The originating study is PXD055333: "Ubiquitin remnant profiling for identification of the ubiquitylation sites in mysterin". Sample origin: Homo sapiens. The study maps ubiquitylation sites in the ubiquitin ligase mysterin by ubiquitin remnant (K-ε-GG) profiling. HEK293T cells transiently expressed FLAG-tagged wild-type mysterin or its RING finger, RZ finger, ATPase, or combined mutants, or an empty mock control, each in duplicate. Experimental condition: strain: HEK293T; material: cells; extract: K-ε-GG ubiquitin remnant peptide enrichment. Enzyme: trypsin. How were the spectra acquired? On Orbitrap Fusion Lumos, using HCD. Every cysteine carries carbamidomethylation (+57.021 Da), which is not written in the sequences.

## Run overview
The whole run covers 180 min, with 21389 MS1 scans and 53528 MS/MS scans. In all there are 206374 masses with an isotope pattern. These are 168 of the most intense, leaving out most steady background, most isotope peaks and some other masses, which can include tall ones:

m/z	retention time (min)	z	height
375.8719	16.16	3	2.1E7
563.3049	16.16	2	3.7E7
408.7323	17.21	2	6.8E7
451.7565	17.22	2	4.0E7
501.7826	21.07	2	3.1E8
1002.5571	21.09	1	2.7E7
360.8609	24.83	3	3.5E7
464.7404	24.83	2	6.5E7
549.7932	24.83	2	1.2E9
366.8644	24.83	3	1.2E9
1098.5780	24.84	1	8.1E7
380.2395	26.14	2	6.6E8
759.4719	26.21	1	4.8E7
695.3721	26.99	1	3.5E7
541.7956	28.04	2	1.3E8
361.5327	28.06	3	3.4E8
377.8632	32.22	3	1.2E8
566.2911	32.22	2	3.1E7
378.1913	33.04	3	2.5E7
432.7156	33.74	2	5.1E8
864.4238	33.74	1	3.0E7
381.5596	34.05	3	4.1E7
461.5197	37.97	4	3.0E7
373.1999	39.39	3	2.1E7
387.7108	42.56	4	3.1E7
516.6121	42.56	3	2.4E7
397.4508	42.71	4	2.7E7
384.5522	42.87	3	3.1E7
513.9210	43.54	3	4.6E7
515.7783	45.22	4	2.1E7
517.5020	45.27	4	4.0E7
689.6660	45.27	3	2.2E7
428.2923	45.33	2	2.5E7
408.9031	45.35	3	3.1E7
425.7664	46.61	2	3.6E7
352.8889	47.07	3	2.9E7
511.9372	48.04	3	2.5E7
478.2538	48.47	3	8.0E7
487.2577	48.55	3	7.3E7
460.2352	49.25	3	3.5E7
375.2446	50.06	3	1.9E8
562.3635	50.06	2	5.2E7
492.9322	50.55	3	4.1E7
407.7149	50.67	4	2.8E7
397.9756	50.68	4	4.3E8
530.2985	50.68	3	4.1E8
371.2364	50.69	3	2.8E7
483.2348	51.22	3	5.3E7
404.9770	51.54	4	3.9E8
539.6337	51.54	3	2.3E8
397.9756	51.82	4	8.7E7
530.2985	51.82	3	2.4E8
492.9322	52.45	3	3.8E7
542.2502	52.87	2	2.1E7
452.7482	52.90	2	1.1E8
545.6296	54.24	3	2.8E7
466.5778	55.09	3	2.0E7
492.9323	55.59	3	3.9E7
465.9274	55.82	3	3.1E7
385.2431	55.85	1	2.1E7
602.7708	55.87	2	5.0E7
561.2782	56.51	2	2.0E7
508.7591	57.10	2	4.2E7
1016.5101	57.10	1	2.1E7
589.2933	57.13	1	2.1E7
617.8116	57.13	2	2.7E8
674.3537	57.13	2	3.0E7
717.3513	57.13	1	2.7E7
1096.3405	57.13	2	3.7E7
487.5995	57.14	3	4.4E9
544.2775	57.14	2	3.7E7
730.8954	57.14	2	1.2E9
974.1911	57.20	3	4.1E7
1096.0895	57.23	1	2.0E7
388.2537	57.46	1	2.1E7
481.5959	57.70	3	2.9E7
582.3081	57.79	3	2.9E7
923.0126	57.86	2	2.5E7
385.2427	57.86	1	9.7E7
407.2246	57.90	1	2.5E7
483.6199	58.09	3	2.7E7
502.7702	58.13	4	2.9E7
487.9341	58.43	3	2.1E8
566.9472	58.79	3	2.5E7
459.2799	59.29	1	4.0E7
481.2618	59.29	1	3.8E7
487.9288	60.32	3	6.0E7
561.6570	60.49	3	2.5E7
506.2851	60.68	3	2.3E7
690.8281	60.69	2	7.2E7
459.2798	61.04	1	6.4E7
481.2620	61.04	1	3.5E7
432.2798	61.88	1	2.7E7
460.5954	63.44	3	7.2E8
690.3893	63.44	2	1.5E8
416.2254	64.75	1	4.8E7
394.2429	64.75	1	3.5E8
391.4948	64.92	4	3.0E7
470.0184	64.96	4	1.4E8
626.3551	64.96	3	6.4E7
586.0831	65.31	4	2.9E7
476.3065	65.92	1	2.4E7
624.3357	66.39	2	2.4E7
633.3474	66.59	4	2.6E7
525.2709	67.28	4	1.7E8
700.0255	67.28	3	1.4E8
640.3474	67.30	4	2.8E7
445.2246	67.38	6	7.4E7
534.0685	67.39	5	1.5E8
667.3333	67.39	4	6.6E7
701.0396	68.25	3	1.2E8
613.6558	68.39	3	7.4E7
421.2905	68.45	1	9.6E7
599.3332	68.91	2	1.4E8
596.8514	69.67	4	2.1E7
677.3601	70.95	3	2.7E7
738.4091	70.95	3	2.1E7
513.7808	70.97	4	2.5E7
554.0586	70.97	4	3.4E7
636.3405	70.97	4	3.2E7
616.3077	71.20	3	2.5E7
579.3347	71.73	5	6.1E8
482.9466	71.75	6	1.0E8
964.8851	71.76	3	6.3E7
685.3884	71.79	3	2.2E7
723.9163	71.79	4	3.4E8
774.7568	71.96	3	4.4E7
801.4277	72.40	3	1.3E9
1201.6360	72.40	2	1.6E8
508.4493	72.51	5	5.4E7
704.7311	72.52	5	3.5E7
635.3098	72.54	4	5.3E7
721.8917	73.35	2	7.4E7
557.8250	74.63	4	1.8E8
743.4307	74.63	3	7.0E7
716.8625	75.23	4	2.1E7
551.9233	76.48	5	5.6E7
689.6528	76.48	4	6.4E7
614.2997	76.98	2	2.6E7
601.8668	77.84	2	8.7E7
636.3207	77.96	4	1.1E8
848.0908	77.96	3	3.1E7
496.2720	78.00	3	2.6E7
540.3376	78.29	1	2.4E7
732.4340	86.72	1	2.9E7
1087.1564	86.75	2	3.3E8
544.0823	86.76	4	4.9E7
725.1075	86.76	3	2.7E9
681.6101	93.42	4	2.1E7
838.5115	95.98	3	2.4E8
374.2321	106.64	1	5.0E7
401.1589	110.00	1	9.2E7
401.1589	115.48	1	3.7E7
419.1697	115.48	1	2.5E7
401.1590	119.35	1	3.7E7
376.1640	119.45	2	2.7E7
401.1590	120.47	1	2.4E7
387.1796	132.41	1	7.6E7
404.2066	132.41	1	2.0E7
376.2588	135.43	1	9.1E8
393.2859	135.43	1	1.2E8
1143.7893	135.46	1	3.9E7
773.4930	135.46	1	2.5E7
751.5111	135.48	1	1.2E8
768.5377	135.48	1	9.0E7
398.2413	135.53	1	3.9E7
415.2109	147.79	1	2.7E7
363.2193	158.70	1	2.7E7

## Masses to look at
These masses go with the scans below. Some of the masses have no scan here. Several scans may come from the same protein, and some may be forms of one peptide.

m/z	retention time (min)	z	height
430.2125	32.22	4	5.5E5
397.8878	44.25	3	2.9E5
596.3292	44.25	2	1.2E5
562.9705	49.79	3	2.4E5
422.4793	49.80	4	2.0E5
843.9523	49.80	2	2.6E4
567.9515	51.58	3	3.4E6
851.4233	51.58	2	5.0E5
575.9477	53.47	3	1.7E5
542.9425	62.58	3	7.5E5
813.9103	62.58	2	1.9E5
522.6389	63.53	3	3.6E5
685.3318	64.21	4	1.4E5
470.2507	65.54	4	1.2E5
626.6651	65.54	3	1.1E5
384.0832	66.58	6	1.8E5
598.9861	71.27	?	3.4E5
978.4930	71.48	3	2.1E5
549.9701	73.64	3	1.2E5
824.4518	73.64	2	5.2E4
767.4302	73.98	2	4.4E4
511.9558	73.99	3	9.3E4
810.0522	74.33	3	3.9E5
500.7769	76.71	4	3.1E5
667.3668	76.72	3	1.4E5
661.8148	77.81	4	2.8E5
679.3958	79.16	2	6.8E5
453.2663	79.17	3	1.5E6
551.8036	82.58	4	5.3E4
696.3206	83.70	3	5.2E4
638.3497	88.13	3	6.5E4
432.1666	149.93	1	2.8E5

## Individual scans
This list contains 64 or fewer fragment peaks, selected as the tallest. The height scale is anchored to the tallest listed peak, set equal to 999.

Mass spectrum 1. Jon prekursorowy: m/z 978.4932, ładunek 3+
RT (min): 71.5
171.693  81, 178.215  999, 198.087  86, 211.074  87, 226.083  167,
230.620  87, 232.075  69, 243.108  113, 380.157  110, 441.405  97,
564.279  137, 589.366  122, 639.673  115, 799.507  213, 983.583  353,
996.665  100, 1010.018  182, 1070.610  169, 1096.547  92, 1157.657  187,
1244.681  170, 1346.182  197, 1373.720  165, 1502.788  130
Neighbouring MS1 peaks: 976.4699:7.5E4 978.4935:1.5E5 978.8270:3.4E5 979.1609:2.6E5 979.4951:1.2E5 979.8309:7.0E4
Leading candidate: QNPGLAYGNPYSGIQESSSPSPLSIK[+114.0429]K
Chance of being right: 0.90
Identified fragments: 589.366 y4; 799.507 y6 +PL; 983.583 y8 +PS; 1070.610 y9 +S; 1157.657 y10 +S; 1244.681 y11 +S; 1373.720 y12 +E; 1010.018 y18(2+); 1346.182 y25(2+); 243.108 b2 +QN; 226.083 b2-NH3; 380.157 b4-NH3; 564.279 b6-NH3

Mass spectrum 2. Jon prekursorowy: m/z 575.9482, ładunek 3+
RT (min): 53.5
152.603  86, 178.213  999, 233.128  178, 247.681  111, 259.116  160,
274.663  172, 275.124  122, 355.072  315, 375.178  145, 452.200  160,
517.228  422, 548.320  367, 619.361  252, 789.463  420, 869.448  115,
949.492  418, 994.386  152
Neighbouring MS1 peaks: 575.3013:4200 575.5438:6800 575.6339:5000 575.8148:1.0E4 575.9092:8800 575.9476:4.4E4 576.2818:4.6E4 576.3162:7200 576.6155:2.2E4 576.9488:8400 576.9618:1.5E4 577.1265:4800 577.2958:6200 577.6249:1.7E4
Leading candidate: HHNQPYCGIAPYIR
Chance of being right: 0.99
Identified fragments: 548.320 y4; 274.663 y4(2+); 619.361 y5 +A; 789.463 y7 +GI; 949.492 y8 +C; 275.124 b2 +HH; 517.228 b4 +NQ; 259.116 b4(2+); 994.386 b8

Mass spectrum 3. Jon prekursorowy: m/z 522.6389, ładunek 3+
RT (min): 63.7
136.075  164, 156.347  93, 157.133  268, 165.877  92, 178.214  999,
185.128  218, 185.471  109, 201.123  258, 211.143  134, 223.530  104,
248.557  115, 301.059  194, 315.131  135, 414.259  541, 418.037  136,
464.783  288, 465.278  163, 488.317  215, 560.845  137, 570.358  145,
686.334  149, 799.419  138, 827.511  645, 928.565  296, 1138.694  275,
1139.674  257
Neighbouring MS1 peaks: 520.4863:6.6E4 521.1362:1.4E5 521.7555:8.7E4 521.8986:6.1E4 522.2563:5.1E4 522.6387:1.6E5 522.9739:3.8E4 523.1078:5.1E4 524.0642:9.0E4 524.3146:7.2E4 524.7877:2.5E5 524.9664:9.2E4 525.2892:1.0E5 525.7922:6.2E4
Leading candidate: LADQPLTPK[+114.0429]SILR
Chance of being right: 0.90
Identified fragments: 488.317 y4; 827.511 y6 +PK[+114.0429]; 414.259 y6(2+); 928.565 y7 +T; 464.783 y7(2+); 1138.694 y9 +PL; 185.128 b2 +LA; 560.845 y9-H2O(2+); 157.133 a2; 201.123 int. SI; 211.143 int. PL; 315.131 int. ADQ

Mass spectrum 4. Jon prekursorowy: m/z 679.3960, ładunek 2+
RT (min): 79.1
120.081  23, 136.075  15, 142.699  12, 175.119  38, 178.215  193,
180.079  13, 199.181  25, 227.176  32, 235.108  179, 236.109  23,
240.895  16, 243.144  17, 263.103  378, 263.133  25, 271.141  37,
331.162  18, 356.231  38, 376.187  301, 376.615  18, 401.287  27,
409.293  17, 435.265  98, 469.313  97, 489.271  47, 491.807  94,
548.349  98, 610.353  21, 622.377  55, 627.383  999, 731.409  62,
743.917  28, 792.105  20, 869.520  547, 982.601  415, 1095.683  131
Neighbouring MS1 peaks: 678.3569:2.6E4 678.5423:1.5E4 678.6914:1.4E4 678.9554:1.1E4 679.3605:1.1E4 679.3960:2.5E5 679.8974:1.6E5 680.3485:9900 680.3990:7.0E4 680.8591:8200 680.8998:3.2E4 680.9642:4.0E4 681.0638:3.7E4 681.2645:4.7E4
Leading candidate: DFLLK[+114.0429]PELLR
Chance of being right: 0.99
Identified fragments: 175.119 y1 +R; 401.287 y3 +LL; 627.383 y5 +PE; 869.520 y6 +K[+114.0429]; 435.265 y6(2+); 982.601 y7 +L; 491.807 y7(2+); 1095.683 y8 +L; 548.349 y8(2+); 263.103 b2 +DF; 376.187 b3 +L; 489.271 b4 +L; 731.409 b5 +K[+114.0429]; 610.353 y5-NH3; 235.108 a2; 199.181 int. LL-CO; 227.176 int. LL; 356.231 int. LK[+114.0429]; 469.313 int. LLK[+114.0429]; 120.081 Imm-F; 236.109 a2 isotope

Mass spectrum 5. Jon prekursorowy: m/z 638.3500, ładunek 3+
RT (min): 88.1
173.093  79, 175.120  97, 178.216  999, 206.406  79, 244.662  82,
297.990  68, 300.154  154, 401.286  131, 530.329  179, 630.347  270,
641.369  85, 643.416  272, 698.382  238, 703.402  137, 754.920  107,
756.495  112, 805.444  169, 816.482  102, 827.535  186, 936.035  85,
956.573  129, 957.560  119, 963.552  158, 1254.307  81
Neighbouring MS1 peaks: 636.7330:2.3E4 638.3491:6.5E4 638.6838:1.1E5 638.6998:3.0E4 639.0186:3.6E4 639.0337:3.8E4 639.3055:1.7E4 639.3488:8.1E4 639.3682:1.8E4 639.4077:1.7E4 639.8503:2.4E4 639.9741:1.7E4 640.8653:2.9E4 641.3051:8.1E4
Leading candidate: ADLATDQK[+114.0429]EALLELLR
Chance of being right: 0.99
Identified fragments: 175.120 y1 +R; 401.286 y3 +LL; 530.329 y4 +E; 643.416 y5 +L; 756.495 y6 +L; 827.535 y7 +A; 956.573 y8 +E; 300.154 b3 +ADL

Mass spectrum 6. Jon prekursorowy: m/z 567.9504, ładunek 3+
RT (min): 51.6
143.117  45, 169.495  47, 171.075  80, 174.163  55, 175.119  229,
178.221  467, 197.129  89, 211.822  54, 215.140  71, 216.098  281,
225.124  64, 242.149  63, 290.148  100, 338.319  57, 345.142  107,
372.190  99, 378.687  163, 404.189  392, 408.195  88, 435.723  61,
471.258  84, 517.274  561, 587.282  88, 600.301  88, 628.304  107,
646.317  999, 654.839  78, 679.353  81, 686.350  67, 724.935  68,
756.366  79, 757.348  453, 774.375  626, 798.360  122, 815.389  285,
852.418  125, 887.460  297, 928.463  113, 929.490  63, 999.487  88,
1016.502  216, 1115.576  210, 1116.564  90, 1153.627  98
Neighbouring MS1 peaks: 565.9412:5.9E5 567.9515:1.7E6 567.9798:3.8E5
Leading candidate: TNEK[+114.0429]VELQELNDR
Chance of being right: 0.99
Identified fragments: 175.119 y1 +R; 290.148 y2 +D; 404.189 y3 +N; 517.274 y4 +L; 646.317 y5 +E; 774.375 y6 +Q; 887.460 y7 +L; 1016.502 y8 +E; 1115.576 y9 +V; 679.353 y10(2+) +K[+114.0429]; 216.098 b2 +TN; 345.142 b3 +E; 587.282 b4 +K[+114.0429]; 686.350 b5 +V; 815.389 b6 +E; 408.195 b6(2+); 928.463 b7 +L; 628.304 y5-H2O; 756.366 y6-H2O; 757.348 y6-NH3; 378.687 y6-H2O(2+); 435.723 y7-NH3(2+); 999.487 y8-NH3; 798.360 b6-NH3; 242.149 int. LQ; 372.190 int. EK[+114.0429]; 471.258 int. EK[+114.0429]V; 600.301 int. EK[+114.0429]VE

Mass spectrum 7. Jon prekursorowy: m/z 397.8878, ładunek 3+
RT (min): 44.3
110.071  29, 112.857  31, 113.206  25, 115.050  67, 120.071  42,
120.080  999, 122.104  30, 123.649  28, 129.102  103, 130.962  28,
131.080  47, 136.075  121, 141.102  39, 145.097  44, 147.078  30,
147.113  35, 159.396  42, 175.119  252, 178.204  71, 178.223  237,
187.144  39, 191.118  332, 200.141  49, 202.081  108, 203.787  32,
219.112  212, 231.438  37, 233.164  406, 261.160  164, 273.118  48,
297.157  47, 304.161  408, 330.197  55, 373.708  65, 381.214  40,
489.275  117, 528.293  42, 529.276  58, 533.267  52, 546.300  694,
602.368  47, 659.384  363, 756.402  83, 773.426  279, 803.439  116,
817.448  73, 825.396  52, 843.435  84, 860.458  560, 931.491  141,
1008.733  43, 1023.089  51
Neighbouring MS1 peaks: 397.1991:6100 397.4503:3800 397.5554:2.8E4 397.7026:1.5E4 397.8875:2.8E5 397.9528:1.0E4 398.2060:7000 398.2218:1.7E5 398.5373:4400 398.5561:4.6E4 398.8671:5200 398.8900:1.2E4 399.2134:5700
Leading candidate: IFASNLK[+114.0429]ER
Chance of being right: 0.99
Identified fragments: 175.119 y1 +R; 304.161 y2 +E; 546.300 y3 +K[+114.0429]; 659.384 y4 +L; 330.197 y4(2+); 773.426 y5 +N; 860.458 y6 +S; 931.491 y7 +A; 261.160 b2 +IF; 533.267 b5 +ASN; 528.293 y3-H2O; 529.276 y3-NH3; 756.402 y5-NH3; 843.435 y6-NH3; 233.164 a2; 191.118 int. FA-CO; 202.081 int. SN; 219.112 int. FA; 273.118 int. ASN; 120.080 Imm-F

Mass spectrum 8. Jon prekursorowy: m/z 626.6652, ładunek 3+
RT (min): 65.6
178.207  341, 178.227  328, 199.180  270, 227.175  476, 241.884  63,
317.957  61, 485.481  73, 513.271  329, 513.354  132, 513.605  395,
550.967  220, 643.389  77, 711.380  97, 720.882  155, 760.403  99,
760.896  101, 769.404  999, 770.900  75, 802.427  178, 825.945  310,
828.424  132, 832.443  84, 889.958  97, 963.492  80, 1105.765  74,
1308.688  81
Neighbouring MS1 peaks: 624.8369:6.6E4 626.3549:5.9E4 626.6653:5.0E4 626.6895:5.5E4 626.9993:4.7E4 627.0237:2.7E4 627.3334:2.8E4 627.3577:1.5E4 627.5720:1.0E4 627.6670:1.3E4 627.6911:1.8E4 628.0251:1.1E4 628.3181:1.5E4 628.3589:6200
Leading candidate: VDK[+114.0429]ITEYLCEPLRK
Chance of being right: 0.90
Identified fragments: 513.354 y4; 802.427 y6 +CE; 1308.688 y10; 711.380 y11(2+) +I; 832.443 y12(2+) +K[+114.0429]; 889.958 y13(2+) +D; 963.492 b7

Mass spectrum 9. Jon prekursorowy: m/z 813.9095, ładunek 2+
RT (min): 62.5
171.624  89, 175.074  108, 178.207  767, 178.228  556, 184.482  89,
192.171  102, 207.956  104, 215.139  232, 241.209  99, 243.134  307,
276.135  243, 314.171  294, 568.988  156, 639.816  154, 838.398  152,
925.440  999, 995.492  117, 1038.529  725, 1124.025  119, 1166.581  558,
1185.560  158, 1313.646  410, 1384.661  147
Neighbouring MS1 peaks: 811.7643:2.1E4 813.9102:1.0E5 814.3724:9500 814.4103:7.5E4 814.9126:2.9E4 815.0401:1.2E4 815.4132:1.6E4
Leading candidate: ELAFQISK[+114.0429]EYER
Chance of being right: 0.99
Identified fragments: 838.398 y5; 925.440 y6 +S; 1038.529 y7 +I; 1166.581 y8 +Q; 1313.646 y9 +F; 243.134 b2 +EL; 314.171 b3 +A; 215.139 a2; 276.135 int. FQ

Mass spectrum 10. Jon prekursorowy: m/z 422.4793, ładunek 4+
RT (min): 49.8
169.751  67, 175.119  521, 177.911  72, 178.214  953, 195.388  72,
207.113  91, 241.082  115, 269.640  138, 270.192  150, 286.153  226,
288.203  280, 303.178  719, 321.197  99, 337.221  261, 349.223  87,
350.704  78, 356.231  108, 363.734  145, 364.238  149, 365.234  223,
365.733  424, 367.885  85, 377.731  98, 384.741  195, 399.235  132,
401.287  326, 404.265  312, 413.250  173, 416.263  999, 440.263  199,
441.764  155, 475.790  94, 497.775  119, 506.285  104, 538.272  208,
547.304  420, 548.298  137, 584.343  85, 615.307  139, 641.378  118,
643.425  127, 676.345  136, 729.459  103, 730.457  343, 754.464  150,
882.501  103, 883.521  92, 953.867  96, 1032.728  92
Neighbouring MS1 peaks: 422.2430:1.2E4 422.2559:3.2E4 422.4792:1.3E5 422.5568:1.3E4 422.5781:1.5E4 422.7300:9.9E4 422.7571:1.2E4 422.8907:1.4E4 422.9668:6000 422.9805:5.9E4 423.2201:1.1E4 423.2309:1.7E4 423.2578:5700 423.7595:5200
Leading candidate: LREK[+114.0429]LQEEMLQR
Chance of being right: 0.99
Identified fragments: 175.119 y1 +R; 303.178 y2 +Q; 416.263 y3 +L; 547.304 y4 +M; 676.345 y5 +E; 270.192 b2 +LR; 399.235 b3 +E; 641.378 b4 +K[+114.0429]; 754.464 b5 +L; 377.731 b5(2+); 441.764 b6(2+) +Q; 506.285 b7(2+) +E; 286.153 y2-NH3; 497.775 b7-NH3(2+); 356.231 int. K[+114.0429]L

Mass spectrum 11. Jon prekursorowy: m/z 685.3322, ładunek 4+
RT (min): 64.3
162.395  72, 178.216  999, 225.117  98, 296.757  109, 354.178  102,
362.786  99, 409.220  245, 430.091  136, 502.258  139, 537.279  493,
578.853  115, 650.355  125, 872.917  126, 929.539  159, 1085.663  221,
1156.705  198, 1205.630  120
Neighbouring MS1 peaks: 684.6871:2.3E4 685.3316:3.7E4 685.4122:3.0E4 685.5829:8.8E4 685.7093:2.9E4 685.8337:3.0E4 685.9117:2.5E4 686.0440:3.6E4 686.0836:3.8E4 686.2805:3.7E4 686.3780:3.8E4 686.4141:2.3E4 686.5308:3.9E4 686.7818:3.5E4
Leading candidate: EK[+114.0429]LQEEM[+15.9949]LQREEAENTLQSFR
Chance of being right: 0.60
Identified fragments: 409.220 y3 +SFR; 537.279 y4 +Q; 650.355 y5 +L; 872.917 b13(2+); 354.178 b2-H2O

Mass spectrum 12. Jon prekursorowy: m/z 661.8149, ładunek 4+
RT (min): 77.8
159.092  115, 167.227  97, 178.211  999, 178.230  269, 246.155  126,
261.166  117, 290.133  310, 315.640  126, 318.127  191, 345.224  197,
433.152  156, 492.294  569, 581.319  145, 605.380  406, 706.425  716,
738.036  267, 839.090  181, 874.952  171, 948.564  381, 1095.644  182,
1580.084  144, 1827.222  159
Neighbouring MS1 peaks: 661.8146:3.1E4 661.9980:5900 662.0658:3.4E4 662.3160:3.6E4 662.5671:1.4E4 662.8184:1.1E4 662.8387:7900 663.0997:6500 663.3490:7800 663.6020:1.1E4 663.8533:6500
Leading candidate: MWDPHNDPNAQGDAFK[+114.0429]TLFVAR
Chance of being right: 0.90
Identified fragments: 246.155 y2 +AR; 345.224 y3 +V; 492.294 y4 +F; 605.380 y5 +L; 706.425 y6 +T; 948.564 y7 +K[+114.0429]; 1095.644 y8 +F; 874.952 y15(2+); 738.036 y19(3+); 318.127 b2 +MW; 433.152 b3 +D; 290.133 a2; 159.092 Imm-W

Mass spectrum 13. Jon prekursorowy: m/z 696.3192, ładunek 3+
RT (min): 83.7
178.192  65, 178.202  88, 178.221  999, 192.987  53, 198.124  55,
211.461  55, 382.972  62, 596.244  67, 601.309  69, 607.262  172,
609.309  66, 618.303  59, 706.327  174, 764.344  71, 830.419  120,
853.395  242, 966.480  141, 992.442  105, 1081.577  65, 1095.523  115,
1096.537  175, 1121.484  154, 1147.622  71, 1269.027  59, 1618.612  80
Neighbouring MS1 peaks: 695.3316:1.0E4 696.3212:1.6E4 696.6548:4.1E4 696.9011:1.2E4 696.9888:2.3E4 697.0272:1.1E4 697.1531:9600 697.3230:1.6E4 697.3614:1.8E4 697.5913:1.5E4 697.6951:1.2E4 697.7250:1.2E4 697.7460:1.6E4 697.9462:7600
Leading candidate: K[+114.0429]FMQDPMEIFVDDETK
Chance of being right: 0.90
Identified fragments: 607.262 y5; 706.327 y6 +V; 853.395 y7 +F; 966.480 y8 +I; 1095.523 y9 +E; 764.344 b5; 992.442 b7 +PM; 1121.484 b8 +E

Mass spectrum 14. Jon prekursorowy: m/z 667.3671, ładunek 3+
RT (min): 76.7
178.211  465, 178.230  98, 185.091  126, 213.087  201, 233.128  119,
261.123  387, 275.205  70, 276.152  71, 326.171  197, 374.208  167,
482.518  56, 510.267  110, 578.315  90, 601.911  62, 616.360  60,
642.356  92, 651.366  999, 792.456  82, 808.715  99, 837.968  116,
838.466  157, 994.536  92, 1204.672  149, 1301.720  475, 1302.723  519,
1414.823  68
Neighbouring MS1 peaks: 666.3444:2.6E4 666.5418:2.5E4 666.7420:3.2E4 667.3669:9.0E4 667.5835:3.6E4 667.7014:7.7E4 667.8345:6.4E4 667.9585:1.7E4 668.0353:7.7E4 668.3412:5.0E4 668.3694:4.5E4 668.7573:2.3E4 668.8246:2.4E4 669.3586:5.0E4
Leading candidate: DPIPYLPPLEK[+114.0429]LPHEK
Chance of being right: 0.99
Identified fragments: 276.152 y2 +EK; 510.267 y4 +PH; 994.536 y7 +EK[+114.0429]L; 1204.672 y9 +PL; 1301.720 y10 +P; 651.366 y10(2+); 1414.823 y11 +L; 837.968 y13(2+) +PY; 213.087 b2 +DP; 326.171 b3 +I; 642.356 y10-H2O(2+); 185.091 a2; 233.128 int. PY-CO; 261.123 int. PY; 374.208 int. IPY; 838.466 y13(2+) isotope; 1302.723 y10 isotope

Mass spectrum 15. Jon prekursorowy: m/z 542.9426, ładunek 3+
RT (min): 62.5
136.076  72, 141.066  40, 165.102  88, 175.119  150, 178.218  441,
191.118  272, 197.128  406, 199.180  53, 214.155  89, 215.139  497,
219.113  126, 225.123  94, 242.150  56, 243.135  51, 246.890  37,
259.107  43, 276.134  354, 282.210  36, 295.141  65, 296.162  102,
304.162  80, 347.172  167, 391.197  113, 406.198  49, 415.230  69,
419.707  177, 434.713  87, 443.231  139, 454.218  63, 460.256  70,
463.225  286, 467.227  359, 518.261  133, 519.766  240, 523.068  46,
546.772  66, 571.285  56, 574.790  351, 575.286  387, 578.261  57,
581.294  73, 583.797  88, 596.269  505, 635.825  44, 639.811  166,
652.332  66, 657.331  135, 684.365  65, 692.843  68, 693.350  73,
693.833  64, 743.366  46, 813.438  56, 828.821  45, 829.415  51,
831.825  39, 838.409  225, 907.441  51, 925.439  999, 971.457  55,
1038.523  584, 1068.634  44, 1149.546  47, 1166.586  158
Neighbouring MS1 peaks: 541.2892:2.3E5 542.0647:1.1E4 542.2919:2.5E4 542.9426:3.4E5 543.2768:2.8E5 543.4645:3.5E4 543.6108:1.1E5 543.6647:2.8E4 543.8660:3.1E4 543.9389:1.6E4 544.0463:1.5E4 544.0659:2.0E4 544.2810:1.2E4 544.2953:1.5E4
Same neutral mass as scan 9, in a different charge state and at about the same time. The peaks in common include that scan's b2, y5, y6, y7 and y8.
Leading candidate: ELAFQISK[+114.0429]EYER
Chance of being right: 0.99
Identified fragments: 175.119 y1 +R; 304.162 y2 +E; 467.227 y3 +Y; 596.269 y4 +E; 838.409 y5 +K[+114.0429]; 419.707 y5(2+); 925.439 y6 +S; 463.225 y6(2+); 1038.523 y7 +I; 519.766 y7(2+); 1166.586 y8 +Q; 583.797 y8(2+); 657.331 y9(2+) +F; 692.843 y10(2+) +A; 243.135 b2 +EL; 578.261 y4-H2O; 454.218 y6-H2O(2+); 574.790 y8-H2O(2+); 575.286 y8-NH3(2+); 225.123 b2-H2O; 296.162 b3-H2O; 443.231 b4-H2O; 571.285 b5-H2O; 215.139 a2; 191.118 int. AF-CO; 214.155 int. QI-CO; 219.113 int. AF; 242.150 int. QI; 276.134 int. FQ; 347.172 int. AFQ; 460.256 int. LAFQ; 136.076 Imm-Y; 693.350 y10(2+) isotope

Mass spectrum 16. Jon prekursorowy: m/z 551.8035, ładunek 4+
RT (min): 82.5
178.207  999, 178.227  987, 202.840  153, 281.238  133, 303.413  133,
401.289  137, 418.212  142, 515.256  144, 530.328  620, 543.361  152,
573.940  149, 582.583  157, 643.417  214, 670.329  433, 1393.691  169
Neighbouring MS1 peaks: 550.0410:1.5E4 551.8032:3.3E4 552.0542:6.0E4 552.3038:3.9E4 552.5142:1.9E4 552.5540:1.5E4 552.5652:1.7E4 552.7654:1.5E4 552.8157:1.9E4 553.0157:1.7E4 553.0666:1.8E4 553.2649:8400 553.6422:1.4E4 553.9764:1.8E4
Leading candidate: YK[+114.0429]ADLATDQKEALLELLR
Chance of being right: 0.35
Next best: YKADLATDQK[+114.0429]EALLELLR - 0.25
Too few site-determining ions to place the modification firmly.
Identified fragments for the leading candidate: 401.289 y3 +LLR; 530.328 y4 +E; 643.417 y5 +L

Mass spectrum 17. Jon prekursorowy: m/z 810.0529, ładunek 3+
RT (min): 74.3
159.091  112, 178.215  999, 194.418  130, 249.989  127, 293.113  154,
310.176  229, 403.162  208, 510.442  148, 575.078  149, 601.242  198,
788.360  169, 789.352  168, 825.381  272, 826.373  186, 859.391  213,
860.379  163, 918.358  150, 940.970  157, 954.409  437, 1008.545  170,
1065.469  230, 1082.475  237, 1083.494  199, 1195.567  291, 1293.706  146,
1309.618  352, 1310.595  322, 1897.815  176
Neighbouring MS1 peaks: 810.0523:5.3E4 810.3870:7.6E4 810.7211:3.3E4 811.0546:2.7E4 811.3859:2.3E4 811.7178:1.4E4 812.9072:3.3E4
Leading candidate: QQYESVAAK[+114.0429]NLQEAEEWYK
Chance of being right: 0.90
Identified fragments: 310.176 y2 +YK; 825.381 y6; 954.409 y7 +E; 1082.475 y8 +Q; 1195.567 y9 +L; 1309.618 y10 +N; 1065.469 y8-NH3; 403.162 b3-NH3; 788.360 b7-H2O; 789.352 b7-NH3; 859.391 b8-H2O; 860.379 b8-NH3; 293.113 int. YE; 159.091 Imm-W

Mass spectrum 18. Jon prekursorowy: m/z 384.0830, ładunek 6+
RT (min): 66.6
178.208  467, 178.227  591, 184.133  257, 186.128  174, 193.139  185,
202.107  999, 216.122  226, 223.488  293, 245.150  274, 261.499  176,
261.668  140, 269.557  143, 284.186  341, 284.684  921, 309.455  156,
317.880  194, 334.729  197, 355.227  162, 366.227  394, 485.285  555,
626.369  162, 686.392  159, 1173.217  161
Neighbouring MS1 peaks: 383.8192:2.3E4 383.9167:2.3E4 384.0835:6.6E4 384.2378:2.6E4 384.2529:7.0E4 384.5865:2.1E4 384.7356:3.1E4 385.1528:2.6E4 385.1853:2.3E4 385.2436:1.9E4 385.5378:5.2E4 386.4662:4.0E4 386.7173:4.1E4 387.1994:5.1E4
Leading candidate: no confident match

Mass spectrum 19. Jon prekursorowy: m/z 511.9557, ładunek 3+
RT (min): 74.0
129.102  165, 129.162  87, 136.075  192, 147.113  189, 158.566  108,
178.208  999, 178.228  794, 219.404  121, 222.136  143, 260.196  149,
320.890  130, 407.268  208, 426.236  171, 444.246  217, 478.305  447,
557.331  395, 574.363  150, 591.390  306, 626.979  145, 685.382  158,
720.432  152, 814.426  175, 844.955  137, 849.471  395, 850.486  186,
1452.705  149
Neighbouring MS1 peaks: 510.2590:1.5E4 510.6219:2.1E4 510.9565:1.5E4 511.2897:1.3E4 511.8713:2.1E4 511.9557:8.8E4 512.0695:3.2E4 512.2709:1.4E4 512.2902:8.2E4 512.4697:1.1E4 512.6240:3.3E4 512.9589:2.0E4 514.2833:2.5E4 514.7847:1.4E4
Leading candidate: KVESLQEEIAFLK
Chance of being right: 0.99
Identified fragments: 147.113 y1 +K; 260.196 y2 +L; 407.268 y3 +F; 478.305 y4 +A; 591.390 y5 +I; 720.432 y6 +E; 849.471 y7 +E; 444.246 b4; 557.331 b5 +L; 685.382 b6 +Q; 814.426 b7 +E; 129.102 y1-H2O; 574.363 y5-NH3; 426.236 b4-H2O

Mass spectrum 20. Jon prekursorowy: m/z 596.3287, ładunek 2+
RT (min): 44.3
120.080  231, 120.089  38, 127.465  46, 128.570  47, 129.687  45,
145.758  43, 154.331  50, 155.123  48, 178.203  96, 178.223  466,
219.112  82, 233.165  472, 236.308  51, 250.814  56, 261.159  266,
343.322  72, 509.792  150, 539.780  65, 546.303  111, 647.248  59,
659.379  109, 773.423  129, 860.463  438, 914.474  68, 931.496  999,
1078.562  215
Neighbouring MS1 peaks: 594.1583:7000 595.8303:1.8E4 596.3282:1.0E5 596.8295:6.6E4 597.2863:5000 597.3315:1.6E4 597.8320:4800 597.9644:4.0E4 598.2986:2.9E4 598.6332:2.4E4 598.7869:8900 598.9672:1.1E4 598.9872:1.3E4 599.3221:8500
The same neutral mass as scan 7, at another charge and at about the same time. Shared peaks include scan 7's b2, y3, y4, y5, y6 and y7.
Leading candidate: IFASNLK[+114.0429]ER
Chance of being right: 0.99
Identified fragments: 546.303 y3 +K[+114.0429]ER; 659.379 y4 +L; 773.423 y5 +N; 860.463 y6 +S; 931.496 y7 +A; 1078.562 y8 +F; 539.780 y8(2+); 261.159 b2 +IF; 914.474 y7-NH3; 233.165 a2; 219.112 int. FA; 120.080 Imm-F

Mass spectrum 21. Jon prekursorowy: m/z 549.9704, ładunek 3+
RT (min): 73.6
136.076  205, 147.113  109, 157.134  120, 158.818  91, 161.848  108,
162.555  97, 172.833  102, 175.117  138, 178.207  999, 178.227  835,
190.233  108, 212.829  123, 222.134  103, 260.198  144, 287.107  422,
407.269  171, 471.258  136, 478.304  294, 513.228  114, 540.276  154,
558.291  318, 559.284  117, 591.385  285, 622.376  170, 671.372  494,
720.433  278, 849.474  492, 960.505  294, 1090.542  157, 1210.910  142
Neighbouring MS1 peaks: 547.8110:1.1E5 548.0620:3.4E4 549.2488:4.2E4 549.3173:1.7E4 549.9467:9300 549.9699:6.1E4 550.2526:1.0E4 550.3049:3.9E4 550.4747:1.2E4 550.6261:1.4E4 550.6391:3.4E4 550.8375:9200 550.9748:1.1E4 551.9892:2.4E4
Against scan 19, this peptide measures about 114.04 Da heavier. Shared peaks include scan 19's y1, y2, y3, y4, y5, y6 and y7. Moved by the same mass: that scan's b4 to 558.291, b5 to 671.372.
Leading candidate: K[+114.0429]VESLQEEIAFLK
Chance of being right: 0.99
Identified fragments: 147.113 y1 +K; 260.198 y2 +L; 407.269 y3 +F; 478.304 y4 +A; 591.385 y5 +I; 720.433 y6 +E; 849.474 y7 +E; 471.258 b3 +K[+114.0429]VE; 558.291 b4 +S; 671.372 b5 +L; 960.505 y8-NH3; 540.276 b4-H2O

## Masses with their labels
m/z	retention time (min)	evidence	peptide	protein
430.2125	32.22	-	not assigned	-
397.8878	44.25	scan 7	IFASNLK[+114.0429]ER	BYSL
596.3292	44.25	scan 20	IFASNLK[+114.0429]ER	BYSL
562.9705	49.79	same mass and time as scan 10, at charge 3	LREK[+114.0429]LQEEMLQR	VIM
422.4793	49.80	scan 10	LREK[+114.0429]LQEEMLQR	VIM
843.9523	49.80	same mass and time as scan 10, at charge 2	LREK[+114.0429]LQEEMLQR	VIM
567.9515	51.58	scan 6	TNEK[+114.0429]VELQELNDR	VIM (or a close relative)
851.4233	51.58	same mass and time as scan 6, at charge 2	TNEK[+114.0429]VELQELNDR	VIM (or a close relative)
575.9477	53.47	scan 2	HHNQPYCGIAPYIR	SNRNP70
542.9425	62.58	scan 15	ELAFQISK[+114.0429]EYER	DDX39B (or a close relative)
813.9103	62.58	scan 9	ELAFQISK[+114.0429]EYER	DDX39B (or a close relative)
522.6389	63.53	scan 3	LADQPLTPK[+114.0429]SILR	UBL7
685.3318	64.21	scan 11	EK[+114.0429]LQEEM[+15.9949]LQREEAENTLQSFR (uncertain)	VIM, if the peptide is right
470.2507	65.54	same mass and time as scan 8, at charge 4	VDK[+114.0429]ITEYLCEPLRK	AP1B1 (or a close relative)
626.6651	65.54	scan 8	VDK[+114.0429]ITEYLCEPLRK	AP1B1 (or a close relative)
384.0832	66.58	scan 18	not assigned	-
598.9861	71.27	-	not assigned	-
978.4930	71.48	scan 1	QNPGLAYGNPYSGIQESSSPSPLSIK[+114.0429]K	CALCOCO2
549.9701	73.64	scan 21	K[+114.0429]VESLQEEIAFLK	VIM
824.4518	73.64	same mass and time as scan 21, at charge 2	K[+114.0429]VESLQEEIAFLK	VIM
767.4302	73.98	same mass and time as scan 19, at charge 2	KVESLQEEIAFLK	VIM
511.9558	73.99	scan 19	KVESLQEEIAFLK	VIM
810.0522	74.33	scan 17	QQYESVAAK[+114.0429]NLQEAEEWYK	VIM
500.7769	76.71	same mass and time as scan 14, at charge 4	DPIPYLPPLEK[+114.0429]LPHEK	SNRNP70
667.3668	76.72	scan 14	DPIPYLPPLEK[+114.0429]LPHEK	SNRNP70
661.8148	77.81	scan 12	MWDPHNDPNAQGDAFK[+114.0429]TLFVAR	SNRNP70
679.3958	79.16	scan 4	DFLLK[+114.0429]PELLR	DDX39B (or a close relative)
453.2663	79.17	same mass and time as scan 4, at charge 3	DFLLK[+114.0429]PELLR	DDX39B (or a close relative)
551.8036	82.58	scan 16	YK[+114.0429]ADLATDQKEALLELLR (only a guess)	BYSL, if the peptide is right
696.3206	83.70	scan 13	K[+114.0429]FMQDPMEIFVDDETK	DDX39B
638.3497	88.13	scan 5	ADLATDQK[+114.0429]EALLELLR	BYSL
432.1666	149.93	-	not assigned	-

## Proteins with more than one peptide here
- Scans 2, 12 and 14: 3 peptides of U1 small nuclear ribonucleoprotein 70 kDa (SNRNP70, P08621). These scans cover residues 17-46 and 88-109 of its 437 residues.
- Scans 4, 9, 13 and 15: 3 peptides of Spliceosome RNA helicase DDX39B (DDX39B, Q13838). These scans cover residues 49-58, 124-135 and 241-256 of its 428 residues. 2 of the peptides could also come from a close relative.
- Scans 5, 7 and 20: 2 peptides of Bystin (BYSL, Q13895). These scans cover residues 236-244 and 391-406 of its 437 residues. Scan 16 may belong here too.
- Scans 6, 10, 17, 19 and 21: 4 peptides of Vimentin (VIM, P08670). These scans cover residues 101-113, 185-196, 223-235 and 274-292 of its 466 residues. 1 of the peptides could also come from a close relative. Scan 11 may belong here too.